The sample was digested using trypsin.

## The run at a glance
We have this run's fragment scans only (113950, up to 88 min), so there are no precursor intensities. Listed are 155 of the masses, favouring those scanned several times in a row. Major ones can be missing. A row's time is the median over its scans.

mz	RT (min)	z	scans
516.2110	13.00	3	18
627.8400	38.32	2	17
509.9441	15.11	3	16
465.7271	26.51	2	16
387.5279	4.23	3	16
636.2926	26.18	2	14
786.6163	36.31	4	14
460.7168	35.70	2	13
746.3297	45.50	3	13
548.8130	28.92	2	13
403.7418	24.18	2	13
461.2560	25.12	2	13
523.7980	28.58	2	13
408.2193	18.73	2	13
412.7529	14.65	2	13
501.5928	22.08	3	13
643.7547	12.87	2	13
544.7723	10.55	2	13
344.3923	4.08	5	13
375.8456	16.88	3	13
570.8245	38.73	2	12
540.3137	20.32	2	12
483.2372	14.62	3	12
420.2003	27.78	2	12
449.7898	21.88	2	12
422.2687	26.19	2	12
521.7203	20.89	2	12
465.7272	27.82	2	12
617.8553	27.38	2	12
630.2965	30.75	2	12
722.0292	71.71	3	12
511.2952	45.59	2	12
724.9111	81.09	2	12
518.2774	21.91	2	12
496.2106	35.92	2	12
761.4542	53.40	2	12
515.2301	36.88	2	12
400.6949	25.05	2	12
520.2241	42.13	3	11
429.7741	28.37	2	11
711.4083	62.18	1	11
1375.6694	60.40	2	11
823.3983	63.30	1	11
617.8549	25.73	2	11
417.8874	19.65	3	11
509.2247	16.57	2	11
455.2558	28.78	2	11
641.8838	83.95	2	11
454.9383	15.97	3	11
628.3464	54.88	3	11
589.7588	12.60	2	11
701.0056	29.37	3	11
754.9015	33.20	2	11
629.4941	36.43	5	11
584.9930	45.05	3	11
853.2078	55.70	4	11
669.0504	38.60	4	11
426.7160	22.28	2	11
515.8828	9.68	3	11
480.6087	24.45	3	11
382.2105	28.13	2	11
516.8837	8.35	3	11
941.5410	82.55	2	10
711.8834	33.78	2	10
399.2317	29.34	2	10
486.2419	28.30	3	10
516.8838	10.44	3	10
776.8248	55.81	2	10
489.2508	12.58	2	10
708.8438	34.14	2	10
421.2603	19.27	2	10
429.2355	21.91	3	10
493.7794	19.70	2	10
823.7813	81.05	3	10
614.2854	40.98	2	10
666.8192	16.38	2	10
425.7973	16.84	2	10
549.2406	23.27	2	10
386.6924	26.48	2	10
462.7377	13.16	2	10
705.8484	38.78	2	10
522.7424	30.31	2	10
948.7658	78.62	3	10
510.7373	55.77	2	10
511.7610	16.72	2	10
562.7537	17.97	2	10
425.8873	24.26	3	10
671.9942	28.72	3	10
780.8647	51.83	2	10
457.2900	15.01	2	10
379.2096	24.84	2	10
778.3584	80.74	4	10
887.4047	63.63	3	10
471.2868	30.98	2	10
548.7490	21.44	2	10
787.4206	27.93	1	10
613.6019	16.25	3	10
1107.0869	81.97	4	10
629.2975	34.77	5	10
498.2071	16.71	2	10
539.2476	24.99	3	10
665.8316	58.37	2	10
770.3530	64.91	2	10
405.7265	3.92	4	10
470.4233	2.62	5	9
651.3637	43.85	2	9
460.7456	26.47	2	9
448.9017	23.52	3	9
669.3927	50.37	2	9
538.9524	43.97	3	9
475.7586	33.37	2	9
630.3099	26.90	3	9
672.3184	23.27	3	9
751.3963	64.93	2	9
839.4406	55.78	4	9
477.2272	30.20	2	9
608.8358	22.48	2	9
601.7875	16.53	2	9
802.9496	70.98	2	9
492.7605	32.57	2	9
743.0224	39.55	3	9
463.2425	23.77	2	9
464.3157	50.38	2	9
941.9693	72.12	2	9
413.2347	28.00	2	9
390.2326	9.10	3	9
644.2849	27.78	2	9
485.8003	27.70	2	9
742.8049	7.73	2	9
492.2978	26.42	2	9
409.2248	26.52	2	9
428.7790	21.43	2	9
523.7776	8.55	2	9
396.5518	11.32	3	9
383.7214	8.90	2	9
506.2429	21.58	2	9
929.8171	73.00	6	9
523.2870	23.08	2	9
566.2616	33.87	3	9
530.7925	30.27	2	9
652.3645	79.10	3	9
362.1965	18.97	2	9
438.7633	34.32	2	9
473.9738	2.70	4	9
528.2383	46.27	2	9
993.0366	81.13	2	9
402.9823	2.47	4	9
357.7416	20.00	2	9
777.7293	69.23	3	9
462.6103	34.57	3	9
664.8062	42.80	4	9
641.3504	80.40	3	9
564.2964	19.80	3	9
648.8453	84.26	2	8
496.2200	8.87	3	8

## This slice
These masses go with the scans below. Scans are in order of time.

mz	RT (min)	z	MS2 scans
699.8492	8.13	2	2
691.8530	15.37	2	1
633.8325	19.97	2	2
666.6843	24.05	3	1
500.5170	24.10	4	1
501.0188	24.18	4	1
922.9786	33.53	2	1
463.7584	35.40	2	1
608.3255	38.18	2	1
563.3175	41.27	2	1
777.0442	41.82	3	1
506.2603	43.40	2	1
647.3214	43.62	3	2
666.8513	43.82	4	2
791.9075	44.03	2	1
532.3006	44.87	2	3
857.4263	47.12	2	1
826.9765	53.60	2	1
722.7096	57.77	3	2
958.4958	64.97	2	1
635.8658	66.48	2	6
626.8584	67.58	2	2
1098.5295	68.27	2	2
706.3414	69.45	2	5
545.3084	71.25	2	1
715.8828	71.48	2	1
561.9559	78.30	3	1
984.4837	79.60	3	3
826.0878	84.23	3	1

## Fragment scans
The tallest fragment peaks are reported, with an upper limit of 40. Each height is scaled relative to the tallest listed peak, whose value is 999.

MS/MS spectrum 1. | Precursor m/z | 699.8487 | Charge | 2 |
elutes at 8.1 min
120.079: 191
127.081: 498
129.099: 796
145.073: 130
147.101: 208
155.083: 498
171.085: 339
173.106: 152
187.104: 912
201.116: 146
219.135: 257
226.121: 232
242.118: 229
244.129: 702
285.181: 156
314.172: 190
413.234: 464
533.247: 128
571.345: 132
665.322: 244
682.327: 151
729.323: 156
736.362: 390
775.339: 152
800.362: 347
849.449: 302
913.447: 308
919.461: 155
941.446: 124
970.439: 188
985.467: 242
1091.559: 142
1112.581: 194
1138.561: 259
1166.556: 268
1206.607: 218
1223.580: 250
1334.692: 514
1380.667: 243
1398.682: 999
Putative peptide: KDELIASYQGM[Oxidation]K - 90%
Peak labels: 729.323 [y6]; 800.362 [y7]; 913.447 [y8]; 244.129 [b2]; 665.322 [y6-CH4SO]; 736.362 [y7-CH4SO]; 849.449 [y8-CH4SO]; 1138.561 [y10-NH3]; 1206.607 [y11-CH4SO]; 226.121 [b2-H2O]

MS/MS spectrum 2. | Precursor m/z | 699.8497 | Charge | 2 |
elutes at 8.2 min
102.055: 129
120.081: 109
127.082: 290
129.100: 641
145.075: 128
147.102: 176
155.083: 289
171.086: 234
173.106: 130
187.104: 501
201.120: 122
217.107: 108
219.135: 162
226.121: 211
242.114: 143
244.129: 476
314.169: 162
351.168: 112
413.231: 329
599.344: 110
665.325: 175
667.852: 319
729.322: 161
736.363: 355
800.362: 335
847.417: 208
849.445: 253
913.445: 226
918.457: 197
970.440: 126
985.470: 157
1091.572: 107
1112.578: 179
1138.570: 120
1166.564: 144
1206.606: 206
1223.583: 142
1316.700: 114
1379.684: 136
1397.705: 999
The same precursor as scan 1 and at about the same time. Recurring here: scan 1's b2, y6, y7 and y8.
Putative peptide: KDELIASYQGM[Oxidation]K - 90%
Peak labels: 351.168 [y3]; 729.322 [y6]; 800.362 [y7]; 913.445 [y8]; 244.129 [b2]; 599.344 [b5]; 665.325 [y6-CH4SO]; 736.363 [y7-CH4SO]; 849.445 [y8-CH4SO]; 1091.572 [y10-CH4SO]; 1206.606 [y11-CH4SO]; 226.121 [b2-H2O]; 667.852 [precursor-CH4SO++]; 102.055 [Imm-E]

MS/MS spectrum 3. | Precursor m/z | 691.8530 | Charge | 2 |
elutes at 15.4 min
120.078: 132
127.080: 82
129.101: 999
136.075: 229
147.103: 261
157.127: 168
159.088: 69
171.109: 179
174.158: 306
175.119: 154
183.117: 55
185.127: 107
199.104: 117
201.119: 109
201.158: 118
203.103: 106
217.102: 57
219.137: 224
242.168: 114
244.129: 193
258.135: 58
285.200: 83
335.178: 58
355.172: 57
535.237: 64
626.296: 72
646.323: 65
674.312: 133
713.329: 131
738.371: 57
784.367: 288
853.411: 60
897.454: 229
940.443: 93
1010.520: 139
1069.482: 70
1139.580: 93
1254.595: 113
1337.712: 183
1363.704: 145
Compared with scan 1, the neutral mass is about 15.99 Da lighter. The peaks in common include that scan's b2. Moved by the same mass: scan 1's y6 to 713.329, y7 to 784.367, y8 to 897.454.
Putative peptide: KDELIASYQGMK - 99%
Peak labels: 335.178 [y3]; 626.296 [y5]; 713.329 [y6]; 784.367 [y7]; 897.454 [y8]; 1010.520 [y9]; 1139.580 [y10]; 1254.595 [y11]; 244.129 [b2]; 136.075 [Imm-Y]

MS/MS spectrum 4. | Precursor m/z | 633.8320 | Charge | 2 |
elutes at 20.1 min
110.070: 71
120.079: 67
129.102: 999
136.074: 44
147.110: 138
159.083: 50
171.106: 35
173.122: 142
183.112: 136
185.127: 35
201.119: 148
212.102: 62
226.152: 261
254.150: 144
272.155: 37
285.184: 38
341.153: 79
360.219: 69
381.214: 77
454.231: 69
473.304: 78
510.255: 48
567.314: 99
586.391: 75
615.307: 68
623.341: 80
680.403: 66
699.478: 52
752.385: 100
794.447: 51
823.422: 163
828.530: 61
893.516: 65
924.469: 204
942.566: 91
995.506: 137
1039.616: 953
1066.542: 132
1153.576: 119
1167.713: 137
Putative peptide: LSAATAELEYAK - 99%
Peak labels: 381.214 [y3]; 510.255 [y4]; 623.341 [y5]; 752.385 [y6]; 823.422 [y7]; 924.469 [y8]; 995.506 [y9]; 1066.542 [y10]; 1153.576 [y11]; 129.102 [y1-H2O]; 183.112 [b2-H2O]; 254.150 [b3-H2O]; 136.074 [Imm-Y]

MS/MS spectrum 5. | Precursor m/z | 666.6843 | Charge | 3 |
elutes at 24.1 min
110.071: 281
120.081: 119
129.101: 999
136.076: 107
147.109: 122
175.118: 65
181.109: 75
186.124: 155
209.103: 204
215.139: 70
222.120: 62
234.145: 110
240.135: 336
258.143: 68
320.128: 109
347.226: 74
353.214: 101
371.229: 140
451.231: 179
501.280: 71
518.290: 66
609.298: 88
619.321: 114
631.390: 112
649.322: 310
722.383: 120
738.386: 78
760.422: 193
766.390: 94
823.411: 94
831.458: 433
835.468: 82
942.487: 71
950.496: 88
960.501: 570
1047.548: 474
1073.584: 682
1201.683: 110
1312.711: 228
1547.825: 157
Putative peptide: HALEPAFGKPDLAAAQAYK - 99%
Peak labels: 722.383 [y7]; 835.468 [y8]; 950.496 [y9]; 1047.548 [y10]; 1547.825 [y15]; 209.103 [b2]; 451.231 [b4]; 619.321 [b6]; 766.390 [b7]; 823.411 [b8]; 129.101 [y1-H2O]; 181.109 [a2]; 501.280 [int(PAFGK)]; 110.071 [Imm-H]; 120.081 [Imm-F]; 136.076 [Imm-Y]
Another precursor seems to contribute: EKLEAELETIR (2+), giving 175.118 [y1]; 258.143 [b2]; 371.229 [b3]; 760.422 [y6]; 831.458 [y7]; 960.501 [y8]; 1073.584 [y9]; 1201.683 [y10]

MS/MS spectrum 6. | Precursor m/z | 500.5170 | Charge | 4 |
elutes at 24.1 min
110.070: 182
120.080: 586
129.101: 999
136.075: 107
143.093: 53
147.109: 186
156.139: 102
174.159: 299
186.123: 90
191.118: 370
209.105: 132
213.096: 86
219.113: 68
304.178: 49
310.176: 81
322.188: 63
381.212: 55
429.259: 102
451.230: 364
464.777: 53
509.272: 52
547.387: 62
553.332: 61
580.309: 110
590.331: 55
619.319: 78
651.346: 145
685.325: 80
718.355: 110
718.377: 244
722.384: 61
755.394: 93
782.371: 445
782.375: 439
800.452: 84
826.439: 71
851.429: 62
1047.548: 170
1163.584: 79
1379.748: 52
Putative peptide: HALEPAFGKPDLAAAQAYK via the M+1 peak - 99%
Peak labels: 310.176 [y2]; 381.212 [y3]; 509.272 [y4]; 580.309 [y5]; 651.346 [y6]; 722.384 [y7]; 1047.548 [y10]; 209.105 [b2]; 322.188 [b3]; 451.230 [b4]; 619.319 [b6]; 1163.584 [b11]; 129.101 [y1-H2O]; 304.178 [b3-H2O]; 110.070 [Imm-H]; 120.080 [Imm-F]; 136.075 [Imm-Y]

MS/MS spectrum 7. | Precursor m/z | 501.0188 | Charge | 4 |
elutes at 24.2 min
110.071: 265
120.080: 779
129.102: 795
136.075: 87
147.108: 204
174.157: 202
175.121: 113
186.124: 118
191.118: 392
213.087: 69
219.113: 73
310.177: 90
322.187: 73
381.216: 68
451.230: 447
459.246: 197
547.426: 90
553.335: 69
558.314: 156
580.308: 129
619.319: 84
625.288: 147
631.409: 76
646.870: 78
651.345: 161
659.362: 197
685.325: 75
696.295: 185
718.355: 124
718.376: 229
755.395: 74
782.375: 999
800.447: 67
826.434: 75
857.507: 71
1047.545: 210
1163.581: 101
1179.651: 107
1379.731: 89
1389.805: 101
Putative peptide: HALEPAFGKPDLAAAQAYK via the M+3 peak - 99%
Peak labels: 310.177 [y2]; 381.216 [y3]; 580.308 [y5]; 651.345 [y6]; 1047.545 [y10]; 1379.731 [y13]; 322.187 [b3]; 451.230 [b4]; 619.319 [b6]; 1163.581 [b11]; 129.102 [y1-H2O]; 110.071 [Imm-H]; 120.080 [Imm-F]; 136.075 [Imm-Y]

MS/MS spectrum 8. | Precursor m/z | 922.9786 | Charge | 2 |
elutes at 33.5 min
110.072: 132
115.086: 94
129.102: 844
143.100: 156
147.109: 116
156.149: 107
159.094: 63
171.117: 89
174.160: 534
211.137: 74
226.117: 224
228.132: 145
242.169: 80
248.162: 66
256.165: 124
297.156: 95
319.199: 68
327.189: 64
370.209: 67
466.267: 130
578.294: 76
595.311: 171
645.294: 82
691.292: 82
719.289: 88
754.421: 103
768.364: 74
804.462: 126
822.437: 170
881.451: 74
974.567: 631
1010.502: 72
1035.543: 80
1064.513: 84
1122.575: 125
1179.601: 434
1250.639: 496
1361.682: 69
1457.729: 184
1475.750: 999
Putative peptide: AALNPQAGSNVNIEFATK - 99%
Peak labels: 248.162 [y2]; 319.199 [y3]; 466.267 [y4]; 822.437 [y7]; 1035.543 [y9]; 1122.575 [y10]; 1179.601 [y11]; 1475.750 [y14]; 256.165 [b3]; 370.209 [b4]; 595.311 [b6]; 1250.639 [b13]; 129.102 [y1-H2O]; 1457.729 [y14-H2O]; 578.294 [b6-NH3]; 1361.682 [b14-H2O]; 115.086 [a2]; 226.117 [int(PQ)]; 228.132 [int(LN)]; 297.156 [int(PQA)]

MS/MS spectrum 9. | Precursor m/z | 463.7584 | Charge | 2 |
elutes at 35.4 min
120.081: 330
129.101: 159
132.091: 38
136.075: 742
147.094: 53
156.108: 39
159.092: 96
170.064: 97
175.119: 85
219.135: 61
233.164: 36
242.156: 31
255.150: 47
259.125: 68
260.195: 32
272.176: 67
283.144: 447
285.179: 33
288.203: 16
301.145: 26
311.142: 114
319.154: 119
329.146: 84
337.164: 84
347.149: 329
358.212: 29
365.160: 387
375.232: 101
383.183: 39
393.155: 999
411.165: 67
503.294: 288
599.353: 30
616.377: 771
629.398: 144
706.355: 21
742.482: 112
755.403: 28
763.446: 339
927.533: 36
Putative peptide: YFLQSLR - 98%
Peak labels: 175.119 [y1]; 288.203 [y2]; 375.232 [y3]; 503.294 [y4]; 616.377 [y5]; 763.446 [y6]; 311.142 [b2]; 358.212 [y3-NH3]; 599.353 [y5-NH3]; 283.144 [a2]; 120.081 [Imm-F]; 136.075 [Imm-Y]

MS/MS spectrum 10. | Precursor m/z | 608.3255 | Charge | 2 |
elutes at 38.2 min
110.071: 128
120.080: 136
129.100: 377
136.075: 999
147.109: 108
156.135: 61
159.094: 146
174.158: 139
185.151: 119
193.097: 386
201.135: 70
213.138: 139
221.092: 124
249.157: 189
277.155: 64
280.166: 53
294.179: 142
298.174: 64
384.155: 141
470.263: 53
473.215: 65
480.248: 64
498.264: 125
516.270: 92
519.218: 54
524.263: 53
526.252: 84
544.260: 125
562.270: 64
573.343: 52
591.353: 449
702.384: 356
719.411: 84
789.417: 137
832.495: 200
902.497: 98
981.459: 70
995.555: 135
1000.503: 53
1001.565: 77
Putative peptide: GYYIQPTVFK - 99%
Peak labels: 294.179 [y2]; 591.353 [y5]; 719.411 [y6]; 832.495 [y7]; 995.555 [y8]; 221.092 [b2]; 384.155 [b3]; 277.155 [y2-NH3]; 573.343 [y5-H2O]; 702.384 [y6-NH3]; 193.097 [a2]; 280.166 [int(PTV-H2O)]; 298.174 [int(PTV)]; 120.080 [Imm-F]; 136.075 [Imm-Y]

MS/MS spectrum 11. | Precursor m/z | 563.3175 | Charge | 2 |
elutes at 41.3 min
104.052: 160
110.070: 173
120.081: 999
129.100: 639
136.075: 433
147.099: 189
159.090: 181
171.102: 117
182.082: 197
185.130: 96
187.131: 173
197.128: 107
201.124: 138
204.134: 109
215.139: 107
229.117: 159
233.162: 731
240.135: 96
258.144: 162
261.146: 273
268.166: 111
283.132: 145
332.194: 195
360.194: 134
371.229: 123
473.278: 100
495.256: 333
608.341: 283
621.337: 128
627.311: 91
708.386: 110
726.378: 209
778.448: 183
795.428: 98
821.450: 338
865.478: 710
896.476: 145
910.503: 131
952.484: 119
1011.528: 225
Putative peptide: LFSGILYQGK - 99%
Peak labels: 204.134 [y2]; 332.194 [y3]; 495.256 [y4]; 608.341 [y5]; 778.448 [y7]; 865.478 [y8]; 233.162 [a2]; 240.135 [int(SGI-H2O)]; 258.144 [int(SGI)]; 371.229 [int(SGIL)]; 120.081 [Imm-F]; 136.075 [Imm-Y]

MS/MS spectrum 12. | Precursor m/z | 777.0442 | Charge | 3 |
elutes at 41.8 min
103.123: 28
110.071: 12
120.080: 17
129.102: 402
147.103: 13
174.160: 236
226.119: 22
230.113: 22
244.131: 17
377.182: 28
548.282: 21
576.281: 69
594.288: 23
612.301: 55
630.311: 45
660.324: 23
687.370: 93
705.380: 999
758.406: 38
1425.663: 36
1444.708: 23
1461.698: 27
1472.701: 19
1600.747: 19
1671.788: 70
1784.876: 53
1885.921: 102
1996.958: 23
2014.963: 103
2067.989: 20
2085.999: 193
Putative peptide: DKAETLAQYGEEQFTTWRR - 90%
Peak labels: 1472.701 [y11]; 1600.747 [y12]; 1671.788 [y13]; 1784.876 [y14]; 1885.921 [y15]; 2014.963 [y16]; 2085.999 [y17]; 244.131 [b2]; 1996.958 [y16-H2O]; 2067.989 [y17-H2O]; 226.119 [b2-H2O]; 377.182 [int(QFT)]; 120.080 [Imm-F]

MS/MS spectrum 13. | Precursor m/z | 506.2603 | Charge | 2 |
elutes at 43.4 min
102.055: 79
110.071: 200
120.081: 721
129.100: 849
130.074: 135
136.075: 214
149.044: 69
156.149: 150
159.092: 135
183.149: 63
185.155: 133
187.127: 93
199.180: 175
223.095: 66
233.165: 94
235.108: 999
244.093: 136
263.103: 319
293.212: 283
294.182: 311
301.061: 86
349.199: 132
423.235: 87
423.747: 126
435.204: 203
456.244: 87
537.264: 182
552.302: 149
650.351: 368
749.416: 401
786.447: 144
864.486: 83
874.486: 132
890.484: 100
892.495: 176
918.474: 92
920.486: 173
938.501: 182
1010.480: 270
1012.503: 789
Putative peptide: DFVINEFK - 98%
Peak labels: 294.182 [y2]; 537.264 [y4]; 650.351 [y5]; 749.416 [y6]; 263.103 [b2]; 235.108 [a2]; 456.244 [int(VINE)]; 102.055 [Imm-E]; 120.081 [Imm-F]

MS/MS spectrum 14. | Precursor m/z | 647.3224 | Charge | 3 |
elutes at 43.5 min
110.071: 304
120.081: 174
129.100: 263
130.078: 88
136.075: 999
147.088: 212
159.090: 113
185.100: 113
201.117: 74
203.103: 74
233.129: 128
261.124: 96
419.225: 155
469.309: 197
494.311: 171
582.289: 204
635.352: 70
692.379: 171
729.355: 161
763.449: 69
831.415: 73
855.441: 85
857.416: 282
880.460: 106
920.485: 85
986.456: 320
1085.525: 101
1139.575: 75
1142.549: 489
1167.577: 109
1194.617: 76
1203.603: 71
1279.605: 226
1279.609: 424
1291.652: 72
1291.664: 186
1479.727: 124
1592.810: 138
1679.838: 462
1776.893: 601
Putative peptide: YPSLSIHGVEGAFYGSGAK - 99%
Peak labels: 419.225 [y5]; 582.289 [y6]; 729.355 [y7]; 857.416 [y9]; 986.456 [y10]; 1085.525 [y11]; 1142.549 [y12]; 1279.605 [y13]; 1479.727 [y15]; 1592.810 [y16]; 1679.838 [y17]; 1776.893 [y18]; 261.124 [b2]; 855.441 [b8]; 831.415 [y17-H2O++]; 233.129 [a2]; 635.352 [int(PSLSIH)]; 110.071 [Imm-H]; 120.081 [Imm-F]; 136.075 [Imm-Y]

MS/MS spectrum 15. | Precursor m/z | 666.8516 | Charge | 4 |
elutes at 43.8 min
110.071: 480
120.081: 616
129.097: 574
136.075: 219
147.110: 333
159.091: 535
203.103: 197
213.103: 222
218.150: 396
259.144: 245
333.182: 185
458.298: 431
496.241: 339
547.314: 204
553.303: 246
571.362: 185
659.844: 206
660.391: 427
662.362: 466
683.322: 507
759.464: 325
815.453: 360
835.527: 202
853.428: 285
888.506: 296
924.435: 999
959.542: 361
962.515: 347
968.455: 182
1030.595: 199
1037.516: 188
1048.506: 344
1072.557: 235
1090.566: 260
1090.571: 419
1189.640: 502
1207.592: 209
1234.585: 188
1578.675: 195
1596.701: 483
Putative peptide: KPIHADPPSFVEQSTAAEVLETGIK - 90%
Peak labels: 547.314 [y5]; 660.391 [y6]; 759.464 [y7]; 888.506 [y8]; 959.542 [y9]; 1030.595 [y10]; 662.362 [b6]; 1090.566 [b10]; 1189.640 [b11]; 659.844 [b12++]; 853.428 [b16++]; 1072.557 [b10-H2O]; 110.071 [Imm-H]; 120.081 [Imm-F]

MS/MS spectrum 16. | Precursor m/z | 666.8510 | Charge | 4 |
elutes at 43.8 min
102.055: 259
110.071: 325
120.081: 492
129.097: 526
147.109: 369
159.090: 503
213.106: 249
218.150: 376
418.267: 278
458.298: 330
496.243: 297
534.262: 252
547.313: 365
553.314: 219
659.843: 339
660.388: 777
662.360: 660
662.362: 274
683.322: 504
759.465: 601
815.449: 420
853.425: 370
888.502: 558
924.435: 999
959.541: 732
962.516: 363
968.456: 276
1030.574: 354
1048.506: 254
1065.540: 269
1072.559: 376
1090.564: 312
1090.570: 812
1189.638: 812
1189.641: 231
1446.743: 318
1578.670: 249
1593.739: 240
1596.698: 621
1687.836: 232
The same precursor as scan 15 and at about the same time. The peaks in common include that scan's b12++, b16++, y5, y6, y7, y8, y9 and y10.
Putative peptide: KPIHADPPSFVEQSTAAEVLETGIK - 99%
Peak labels: 418.267 [y4]; 547.313 [y5]; 660.388 [y6]; 759.465 [y7]; 888.502 [y8]; 959.541 [y9]; 1030.574 [y10]; 662.362 [b6]; 1090.570 [b10]; 1189.638 [b11]; 659.843 [b12++]; 1446.743 [b13]; 853.425 [b16++]; 1072.559 [b10-H2O]; 1687.836 [b16-H2O]; 662.360 [precursor-H2O++++]; 102.055 [Imm-E]; 110.071 [Imm-H]; 120.081 [Imm-F]

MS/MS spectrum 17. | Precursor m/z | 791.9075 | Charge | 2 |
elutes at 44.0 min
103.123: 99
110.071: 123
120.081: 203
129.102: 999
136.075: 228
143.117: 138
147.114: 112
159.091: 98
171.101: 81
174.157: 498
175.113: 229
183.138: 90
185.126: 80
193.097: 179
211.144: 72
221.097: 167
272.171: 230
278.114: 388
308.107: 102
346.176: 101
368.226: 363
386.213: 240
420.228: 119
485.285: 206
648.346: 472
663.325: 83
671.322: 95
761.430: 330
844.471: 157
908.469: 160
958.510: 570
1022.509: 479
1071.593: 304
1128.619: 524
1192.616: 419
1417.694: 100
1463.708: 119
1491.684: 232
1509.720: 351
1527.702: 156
Putative peptide: GYGLGINM[Oxidation]LYVNPR - 99%
Peak labels: 272.171 [y2]; 386.213 [y3]; 485.285 [y4]; 648.346 [y5]; 761.430 [y6]; 908.469 [y7]; 1022.509 [y8]; 1192.616 [y10]; 278.114 [b3]; 844.471 [y7-CH4SO]; 958.510 [y8-CH4SO]; 1071.593 [y9-CH4SO]; 1128.619 [y10-CH4SO]; 193.097 [a2]; 136.075 [Imm-Y]

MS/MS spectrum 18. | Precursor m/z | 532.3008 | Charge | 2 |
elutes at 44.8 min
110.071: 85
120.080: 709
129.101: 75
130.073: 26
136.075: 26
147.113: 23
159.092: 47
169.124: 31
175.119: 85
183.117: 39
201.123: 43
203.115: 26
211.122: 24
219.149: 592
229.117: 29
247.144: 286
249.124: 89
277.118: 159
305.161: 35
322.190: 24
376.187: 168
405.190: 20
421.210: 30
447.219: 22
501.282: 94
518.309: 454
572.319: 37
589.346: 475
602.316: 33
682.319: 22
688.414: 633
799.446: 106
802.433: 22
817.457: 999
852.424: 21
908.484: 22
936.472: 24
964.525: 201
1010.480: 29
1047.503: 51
Putative peptide: VFEVAPVFR - 99%
Peak labels: 175.119 [y1]; 322.190 [y2]; 518.309 [y4]; 589.346 [y5]; 688.414 [y6]; 817.457 [y7]; 964.525 [y8]; 247.144 [b2]; 376.187 [b3]; 305.161 [y2-NH3]; 501.282 [y4-NH3]; 572.319 [y5-NH3]; 799.446 [y7-H2O]; 219.149 [a2]; 201.123 [int(EV-CO)]; 229.117 [int(EV)]; 249.124 [int(FE-CO)]; 277.118 [int(FE)]; 120.080 [Imm-F]

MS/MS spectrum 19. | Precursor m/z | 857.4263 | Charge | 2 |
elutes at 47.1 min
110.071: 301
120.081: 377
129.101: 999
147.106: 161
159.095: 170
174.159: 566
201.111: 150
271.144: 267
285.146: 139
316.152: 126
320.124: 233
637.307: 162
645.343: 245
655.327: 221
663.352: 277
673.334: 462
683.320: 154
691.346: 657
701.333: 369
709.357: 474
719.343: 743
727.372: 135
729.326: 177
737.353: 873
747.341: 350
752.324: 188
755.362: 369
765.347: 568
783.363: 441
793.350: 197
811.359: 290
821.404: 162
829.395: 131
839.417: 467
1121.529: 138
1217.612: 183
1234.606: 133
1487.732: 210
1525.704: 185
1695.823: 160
Putative peptide: unknown

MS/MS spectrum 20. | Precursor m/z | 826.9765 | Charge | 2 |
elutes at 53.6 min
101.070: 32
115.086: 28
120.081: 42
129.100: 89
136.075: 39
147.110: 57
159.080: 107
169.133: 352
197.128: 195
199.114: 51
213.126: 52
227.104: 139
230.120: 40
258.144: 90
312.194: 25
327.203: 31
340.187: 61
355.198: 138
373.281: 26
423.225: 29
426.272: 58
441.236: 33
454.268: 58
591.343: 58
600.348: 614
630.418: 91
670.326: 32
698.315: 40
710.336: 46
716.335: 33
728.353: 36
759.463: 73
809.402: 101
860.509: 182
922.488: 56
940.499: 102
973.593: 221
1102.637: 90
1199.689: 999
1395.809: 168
Putative peptide: TGVPVPELTEGTVLIK - 99%
Peak labels: 373.281 [y3]; 630.418 [y6]; 759.463 [y7]; 860.509 [y8]; 973.593 [y9]; 1102.637 [y10]; 1199.689 [y11]; 600.348 [y11++]; 1395.809 [y13]; 258.144 [b3]; 355.198 [b4]; 454.268 [b5]; 591.343 [y11-H2O++]; 327.203 [a4]; 426.272 [a5]; 169.133 [int(VP-CO)]; 197.128 [int(VP)]; 227.104 [int(PE)]; 340.187 [int(PEL)]; 423.225 [int(PVPE)]; 441.236 [int(PELT)]

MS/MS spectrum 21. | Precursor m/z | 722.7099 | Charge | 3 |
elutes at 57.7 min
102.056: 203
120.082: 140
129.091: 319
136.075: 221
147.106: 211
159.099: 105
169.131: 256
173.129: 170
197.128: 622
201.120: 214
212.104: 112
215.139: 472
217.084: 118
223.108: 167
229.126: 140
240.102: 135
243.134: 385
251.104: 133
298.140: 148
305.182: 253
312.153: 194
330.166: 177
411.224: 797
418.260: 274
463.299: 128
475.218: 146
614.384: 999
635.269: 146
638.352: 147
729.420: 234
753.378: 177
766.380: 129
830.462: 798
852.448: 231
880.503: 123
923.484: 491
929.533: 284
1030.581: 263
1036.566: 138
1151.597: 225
Putative peptide: LESYISSVEQTVTDPVLSAK - 90%
Peak labels: 305.182 [y3]; 418.260 [y4]; 614.384 [y6]; 729.420 [y7]; 830.462 [y8]; 929.533 [y9]; 1030.581 [y10]; 243.134 [b2]; 330.166 [b3]; 312.153 [b3-H2O]; 475.218 [b4-H2O]; 215.139 [a2]; 197.128 [int(PV)]; 217.084 [int(ES)]; 223.108 [int(SY-CO)]; 251.104 [int(SY)]; 102.056 [Imm-E]; 136.075 [Imm-Y]

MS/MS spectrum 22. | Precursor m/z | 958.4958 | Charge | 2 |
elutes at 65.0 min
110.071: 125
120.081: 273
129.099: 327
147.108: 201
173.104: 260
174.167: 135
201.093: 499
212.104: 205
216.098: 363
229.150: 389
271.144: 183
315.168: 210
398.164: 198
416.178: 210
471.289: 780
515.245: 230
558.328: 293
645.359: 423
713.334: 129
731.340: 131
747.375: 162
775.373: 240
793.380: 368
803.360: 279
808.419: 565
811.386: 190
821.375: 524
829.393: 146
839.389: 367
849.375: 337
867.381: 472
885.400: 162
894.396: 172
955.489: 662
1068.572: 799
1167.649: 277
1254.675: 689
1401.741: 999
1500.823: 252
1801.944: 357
Putative peptide: AESQVFSVLFYSSPNLK - 99%
Peak labels: 471.289 [y4]; 558.328 [y5]; 645.359 [y6]; 808.419 [y7]; 955.489 [y8]; 1068.572 [y9]; 1167.649 [y10]; 1254.675 [y11]; 1401.741 [y12]; 1500.823 [y13]; 416.178 [b4]; 515.245 [b5]; 398.164 [b4-H2O]; 731.340 [b7-H2O]; 212.104 [int(PN)]; 216.098 [int(SQ)]; 315.168 [int(SQV)]; 120.081 [Imm-F]

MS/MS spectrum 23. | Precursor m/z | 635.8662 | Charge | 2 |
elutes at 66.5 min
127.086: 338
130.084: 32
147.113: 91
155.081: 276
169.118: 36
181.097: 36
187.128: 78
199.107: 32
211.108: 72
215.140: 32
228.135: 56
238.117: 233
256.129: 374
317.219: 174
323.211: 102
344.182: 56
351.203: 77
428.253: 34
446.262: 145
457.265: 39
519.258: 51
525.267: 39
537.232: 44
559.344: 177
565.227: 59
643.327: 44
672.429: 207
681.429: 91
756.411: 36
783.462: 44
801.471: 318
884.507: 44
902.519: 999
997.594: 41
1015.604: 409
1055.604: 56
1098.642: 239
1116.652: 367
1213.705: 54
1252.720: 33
Putative peptide: GPTLTEILEGLK - 50%; or GPTLTELLEGLK - 50%
Peak labels under the best match: 147.113 [y1]; 317.219 [y3]; 446.262 [y4]; 559.344 [y5]; 672.429 [y6]; 801.471 [y7]; 902.519 [y8]; 1015.604 [y9]; 1116.652 [y10]; 1213.705 [y11]; 155.081 [b2]; 256.129 [b3]; 130.084 [y1-NH3]; 428.253 [y4-H2O]; 783.462 [y7-H2O]; 884.507 [y8-H2O]; 997.594 [y9-H2O]; 1098.642 [y10-H2O]; 238.117 [b3-H2O]; 351.203 [b4-H2O]; 127.086 [a2]; 228.135 [a3]; 181.097 [int(PT-H2O)]; 199.107 [int(PT)]; 215.140 [int(TL)]; 344.182 [int(LTE)]; 457.265 [int(LTEI)]

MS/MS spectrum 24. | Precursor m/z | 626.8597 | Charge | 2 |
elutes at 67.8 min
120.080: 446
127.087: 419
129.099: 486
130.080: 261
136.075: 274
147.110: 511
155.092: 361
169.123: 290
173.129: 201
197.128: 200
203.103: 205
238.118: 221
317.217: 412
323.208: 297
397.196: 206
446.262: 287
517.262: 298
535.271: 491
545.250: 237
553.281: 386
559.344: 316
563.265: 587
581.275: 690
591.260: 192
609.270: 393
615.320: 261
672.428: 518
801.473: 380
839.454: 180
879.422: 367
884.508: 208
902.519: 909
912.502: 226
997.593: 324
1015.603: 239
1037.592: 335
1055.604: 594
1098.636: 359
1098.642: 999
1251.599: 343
Putative peptide: GPT[Dehydrated]LTEILEGLK - 45%; or GPT[Dehydrated]LTELLEGLK - 45%
Peak labels under the best match: 147.110 [y1]; 317.217 [y3]; 446.262 [y4]; 559.344 [y5]; 672.428 [y6]; 801.473 [y7]; 902.519 [y8]; 1015.603 [y9]; 1098.642 [y10]; 238.118 [b3]; 884.508 [y8-H2O]; 997.593 [y9-H2O]; 127.087 [a2]

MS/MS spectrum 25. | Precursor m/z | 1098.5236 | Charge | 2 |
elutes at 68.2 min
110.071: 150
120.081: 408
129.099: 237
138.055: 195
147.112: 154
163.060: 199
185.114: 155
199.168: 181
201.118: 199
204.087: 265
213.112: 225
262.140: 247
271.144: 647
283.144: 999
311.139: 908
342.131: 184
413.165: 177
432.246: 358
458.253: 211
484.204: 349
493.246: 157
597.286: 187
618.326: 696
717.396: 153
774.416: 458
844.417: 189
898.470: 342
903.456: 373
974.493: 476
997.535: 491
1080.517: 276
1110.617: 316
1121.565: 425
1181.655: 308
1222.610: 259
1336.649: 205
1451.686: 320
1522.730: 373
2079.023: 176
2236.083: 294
Putative peptide: FYISYADNTFAEGVWGIDK - 90%
Peak labels: 147.112 [y1]; 262.140 [y2]; 432.246 [y4]; 618.326 [y5]; 717.396 [y6]; 774.416 [y7]; 903.456 [y8]; 974.493 [y9]; 1121.565 [y10]; 1222.610 [y11]; 1336.649 [y12]; 1451.686 [y13]; 1522.730 [y14]; 311.139 [b2]; 493.246 [b4-H2O]; 283.144 [a2]; 120.081 [Imm-F]

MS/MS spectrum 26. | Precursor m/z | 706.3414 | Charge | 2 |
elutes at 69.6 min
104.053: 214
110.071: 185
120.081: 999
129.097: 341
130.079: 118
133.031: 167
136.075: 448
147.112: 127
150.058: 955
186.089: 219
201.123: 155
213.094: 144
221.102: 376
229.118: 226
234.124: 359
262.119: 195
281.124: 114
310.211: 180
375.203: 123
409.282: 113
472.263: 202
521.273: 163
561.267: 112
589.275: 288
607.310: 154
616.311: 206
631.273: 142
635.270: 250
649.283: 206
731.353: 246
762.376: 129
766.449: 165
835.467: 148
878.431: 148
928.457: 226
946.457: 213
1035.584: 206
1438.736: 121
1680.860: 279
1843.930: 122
Putative peptide: no confident match

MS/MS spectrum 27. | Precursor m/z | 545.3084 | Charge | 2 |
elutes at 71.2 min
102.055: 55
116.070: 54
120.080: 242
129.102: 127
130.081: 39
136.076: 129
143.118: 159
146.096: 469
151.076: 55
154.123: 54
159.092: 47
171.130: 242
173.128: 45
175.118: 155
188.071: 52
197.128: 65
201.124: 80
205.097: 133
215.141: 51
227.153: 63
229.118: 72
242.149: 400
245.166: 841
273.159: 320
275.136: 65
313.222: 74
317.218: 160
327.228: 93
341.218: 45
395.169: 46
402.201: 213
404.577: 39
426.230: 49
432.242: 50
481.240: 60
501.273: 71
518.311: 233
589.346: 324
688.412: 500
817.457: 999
Compared with scan 18, this peptide measures about 26.02 Da heavier. The peaks in common include that scan's y1, y4, y5, y6 and y7. Shifted by that mass: that scan's b2 to 273.159, b3 to 402.201.
Putative peptide: [Delta:H(2)C(2)]-VFEVAPVFR - 85%
Peak labels: 175.118 [y1]; 518.311 [y4]; 589.346 [y5]; 688.412 [y6]; 817.457 [y7]; 273.159 [b2]; 402.201 [b3]; 501.273 [b4]; 245.166 [a2]; 197.128 [int(PV)]; 201.124 [int(EV-CO)]; 229.118 [int(EV)]; 102.055 [Imm-E]; 120.080 [Imm-F]

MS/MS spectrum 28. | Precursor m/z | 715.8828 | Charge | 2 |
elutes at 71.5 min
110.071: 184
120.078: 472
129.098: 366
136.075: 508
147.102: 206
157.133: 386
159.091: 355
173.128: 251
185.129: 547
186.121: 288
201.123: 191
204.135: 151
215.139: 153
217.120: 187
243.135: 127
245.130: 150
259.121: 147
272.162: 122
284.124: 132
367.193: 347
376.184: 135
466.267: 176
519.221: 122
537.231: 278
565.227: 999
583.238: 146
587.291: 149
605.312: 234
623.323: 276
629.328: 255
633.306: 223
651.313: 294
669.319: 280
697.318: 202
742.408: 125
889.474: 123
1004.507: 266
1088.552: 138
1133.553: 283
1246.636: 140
Putative peptide: LALEDFLYVYGK - 99%
Peak labels: 204.135 [y2]; 367.193 [y3]; 466.267 [y4]; 629.328 [y5]; 742.408 [y6]; 889.474 [y7]; 1004.507 [y8]; 1133.553 [y9]; 1246.636 [y10]; 185.129 [b2]; 157.133 [a2]; 376.184 [int(DFL)]; 120.078 [Imm-F]; 136.075 [Imm-Y]

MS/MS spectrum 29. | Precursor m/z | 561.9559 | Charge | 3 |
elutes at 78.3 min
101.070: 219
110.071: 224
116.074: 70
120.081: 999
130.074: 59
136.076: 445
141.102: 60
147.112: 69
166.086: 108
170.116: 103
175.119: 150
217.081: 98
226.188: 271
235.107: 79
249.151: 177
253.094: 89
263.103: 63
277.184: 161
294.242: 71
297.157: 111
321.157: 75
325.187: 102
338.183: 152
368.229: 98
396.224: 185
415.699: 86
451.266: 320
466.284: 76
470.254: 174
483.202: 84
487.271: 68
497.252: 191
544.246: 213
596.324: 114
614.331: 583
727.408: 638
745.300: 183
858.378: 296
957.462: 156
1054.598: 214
Putative peptide: FDMVHDLVLYLYR - 99%
Peak labels: 175.119 [y1]; 338.183 [y2]; 451.266 [y3]; 614.331 [y4]; 727.408 [y5]; 1054.598 [y8]; 596.324 [y9++]; 263.103 [b2]; 745.300 [b6]; 858.378 [b7]; 957.462 [b8]; 321.157 [y2-NH3]; 235.107 [a2]; 253.094 [int(HD)]; 483.202 [int(DMVH)]; 110.071 [Imm-H]; 120.081 [Imm-F]; 136.076 [Imm-Y]

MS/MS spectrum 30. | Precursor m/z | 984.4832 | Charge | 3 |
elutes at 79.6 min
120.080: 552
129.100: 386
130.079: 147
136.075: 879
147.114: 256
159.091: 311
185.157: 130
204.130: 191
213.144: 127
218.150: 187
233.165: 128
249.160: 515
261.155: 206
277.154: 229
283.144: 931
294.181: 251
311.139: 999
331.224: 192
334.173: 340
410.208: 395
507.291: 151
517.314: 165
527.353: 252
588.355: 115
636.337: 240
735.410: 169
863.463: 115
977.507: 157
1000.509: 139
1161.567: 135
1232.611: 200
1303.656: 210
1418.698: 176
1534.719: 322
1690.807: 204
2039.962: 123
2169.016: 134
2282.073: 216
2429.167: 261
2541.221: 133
Putative peptide: FYVIFLENTDYDKAAEDESLAWLAK - 99%
Peak labels: 147.114 [y1]; 218.150 [y2]; 517.314 [y4]; 588.355 [y5]; 1161.567 [y10]; 1232.611 [y11]; 1303.656 [y12]; 2039.962 [y18]; 2169.016 [y19]; 2282.073 [y20]; 2429.167 [y21]; 311.139 [b2]; 410.208 [b3]; 283.144 [a2]; 120.080 [Imm-F]; 136.075 [Imm-Y]; 159.091 [Imm-W]

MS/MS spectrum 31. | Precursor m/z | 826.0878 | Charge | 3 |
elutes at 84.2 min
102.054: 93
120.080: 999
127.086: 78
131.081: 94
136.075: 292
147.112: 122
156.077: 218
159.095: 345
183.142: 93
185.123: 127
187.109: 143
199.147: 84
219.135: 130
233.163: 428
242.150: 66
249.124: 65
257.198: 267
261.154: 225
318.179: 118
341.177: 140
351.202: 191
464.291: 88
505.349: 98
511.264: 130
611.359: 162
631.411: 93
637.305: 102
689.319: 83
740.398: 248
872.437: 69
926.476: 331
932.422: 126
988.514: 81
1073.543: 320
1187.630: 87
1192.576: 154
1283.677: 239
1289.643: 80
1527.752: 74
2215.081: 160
Putative peptide: LFTEESLKEDPLFWEFIGFK via the M+1 peak - 99%
Peak labels: 147.112 [y1]; 351.202 [y3]; 464.291 [y4]; 611.359 [y5]; 740.398 [y6]; 926.476 [y7]; 1073.543 [y8]; 1283.677 [y10]; 1527.752 [y12]; 2215.081 [y18]; 1192.576 [b10]; 1289.643 [b11]; 689.319 [b6-H2O]; 233.163 [a2]; 249.124 [int(FT)]; 318.179 [int(FIG)]; 102.054 [Imm-E]; 120.080 [Imm-F]

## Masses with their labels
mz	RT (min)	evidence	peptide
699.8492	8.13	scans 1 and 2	KDELIASYQGM[Oxidation]K
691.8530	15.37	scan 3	KDELIASYQGMK
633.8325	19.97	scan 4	LSAATAELEYAK
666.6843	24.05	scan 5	HALEPAFGKPDLAAAQAYK
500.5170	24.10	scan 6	HALEPAFGKPDLAAAQAYK via the M+1 peak
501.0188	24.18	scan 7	HALEPAFGKPDLAAAQAYK via the M+3 peak
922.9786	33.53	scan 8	AALNPQAGSNVNIEFATK
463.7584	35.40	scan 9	YFLQSLR
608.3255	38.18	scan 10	GYYIQPTVFK
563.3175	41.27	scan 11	LFSGILYQGK
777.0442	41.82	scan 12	DKAETLAQYGEEQFTTWRR
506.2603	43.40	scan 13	DFVINEFK
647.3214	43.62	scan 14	YPSLSIHGVEGAFYGSGAK
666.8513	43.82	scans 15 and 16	KPIHADPPSFVEQSTAAEVLETGIK
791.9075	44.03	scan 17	GYGLGINM[Oxidation]LYVNPR
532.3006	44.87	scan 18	VFEVAPVFR
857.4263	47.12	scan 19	unknown
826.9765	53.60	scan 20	TGVPVPELTEGTVLIK
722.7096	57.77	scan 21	LESYISSVEQTVTDPVLSAK
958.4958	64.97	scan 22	AESQVFSVLFYSSPNLK
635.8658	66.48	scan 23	GPTLTEILEGLK (I or L uncertain)
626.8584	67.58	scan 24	GPT[Dehydrated]LTEILEGLK (I or L uncertain)
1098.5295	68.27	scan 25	FYISYADNTFAEGVWGIDK
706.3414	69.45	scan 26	unknown
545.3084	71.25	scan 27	[Delta:H(2)C(2)]-VFEVAPVFR
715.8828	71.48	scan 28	LALEDFLYVYGK
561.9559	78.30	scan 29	FDMVHDLVLYLYR
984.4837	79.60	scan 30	FYVIFLENTDYDKAAEDESLAWLAK
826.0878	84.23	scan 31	LFTEESLKEDPLFWEFIGFK via the M+1 peak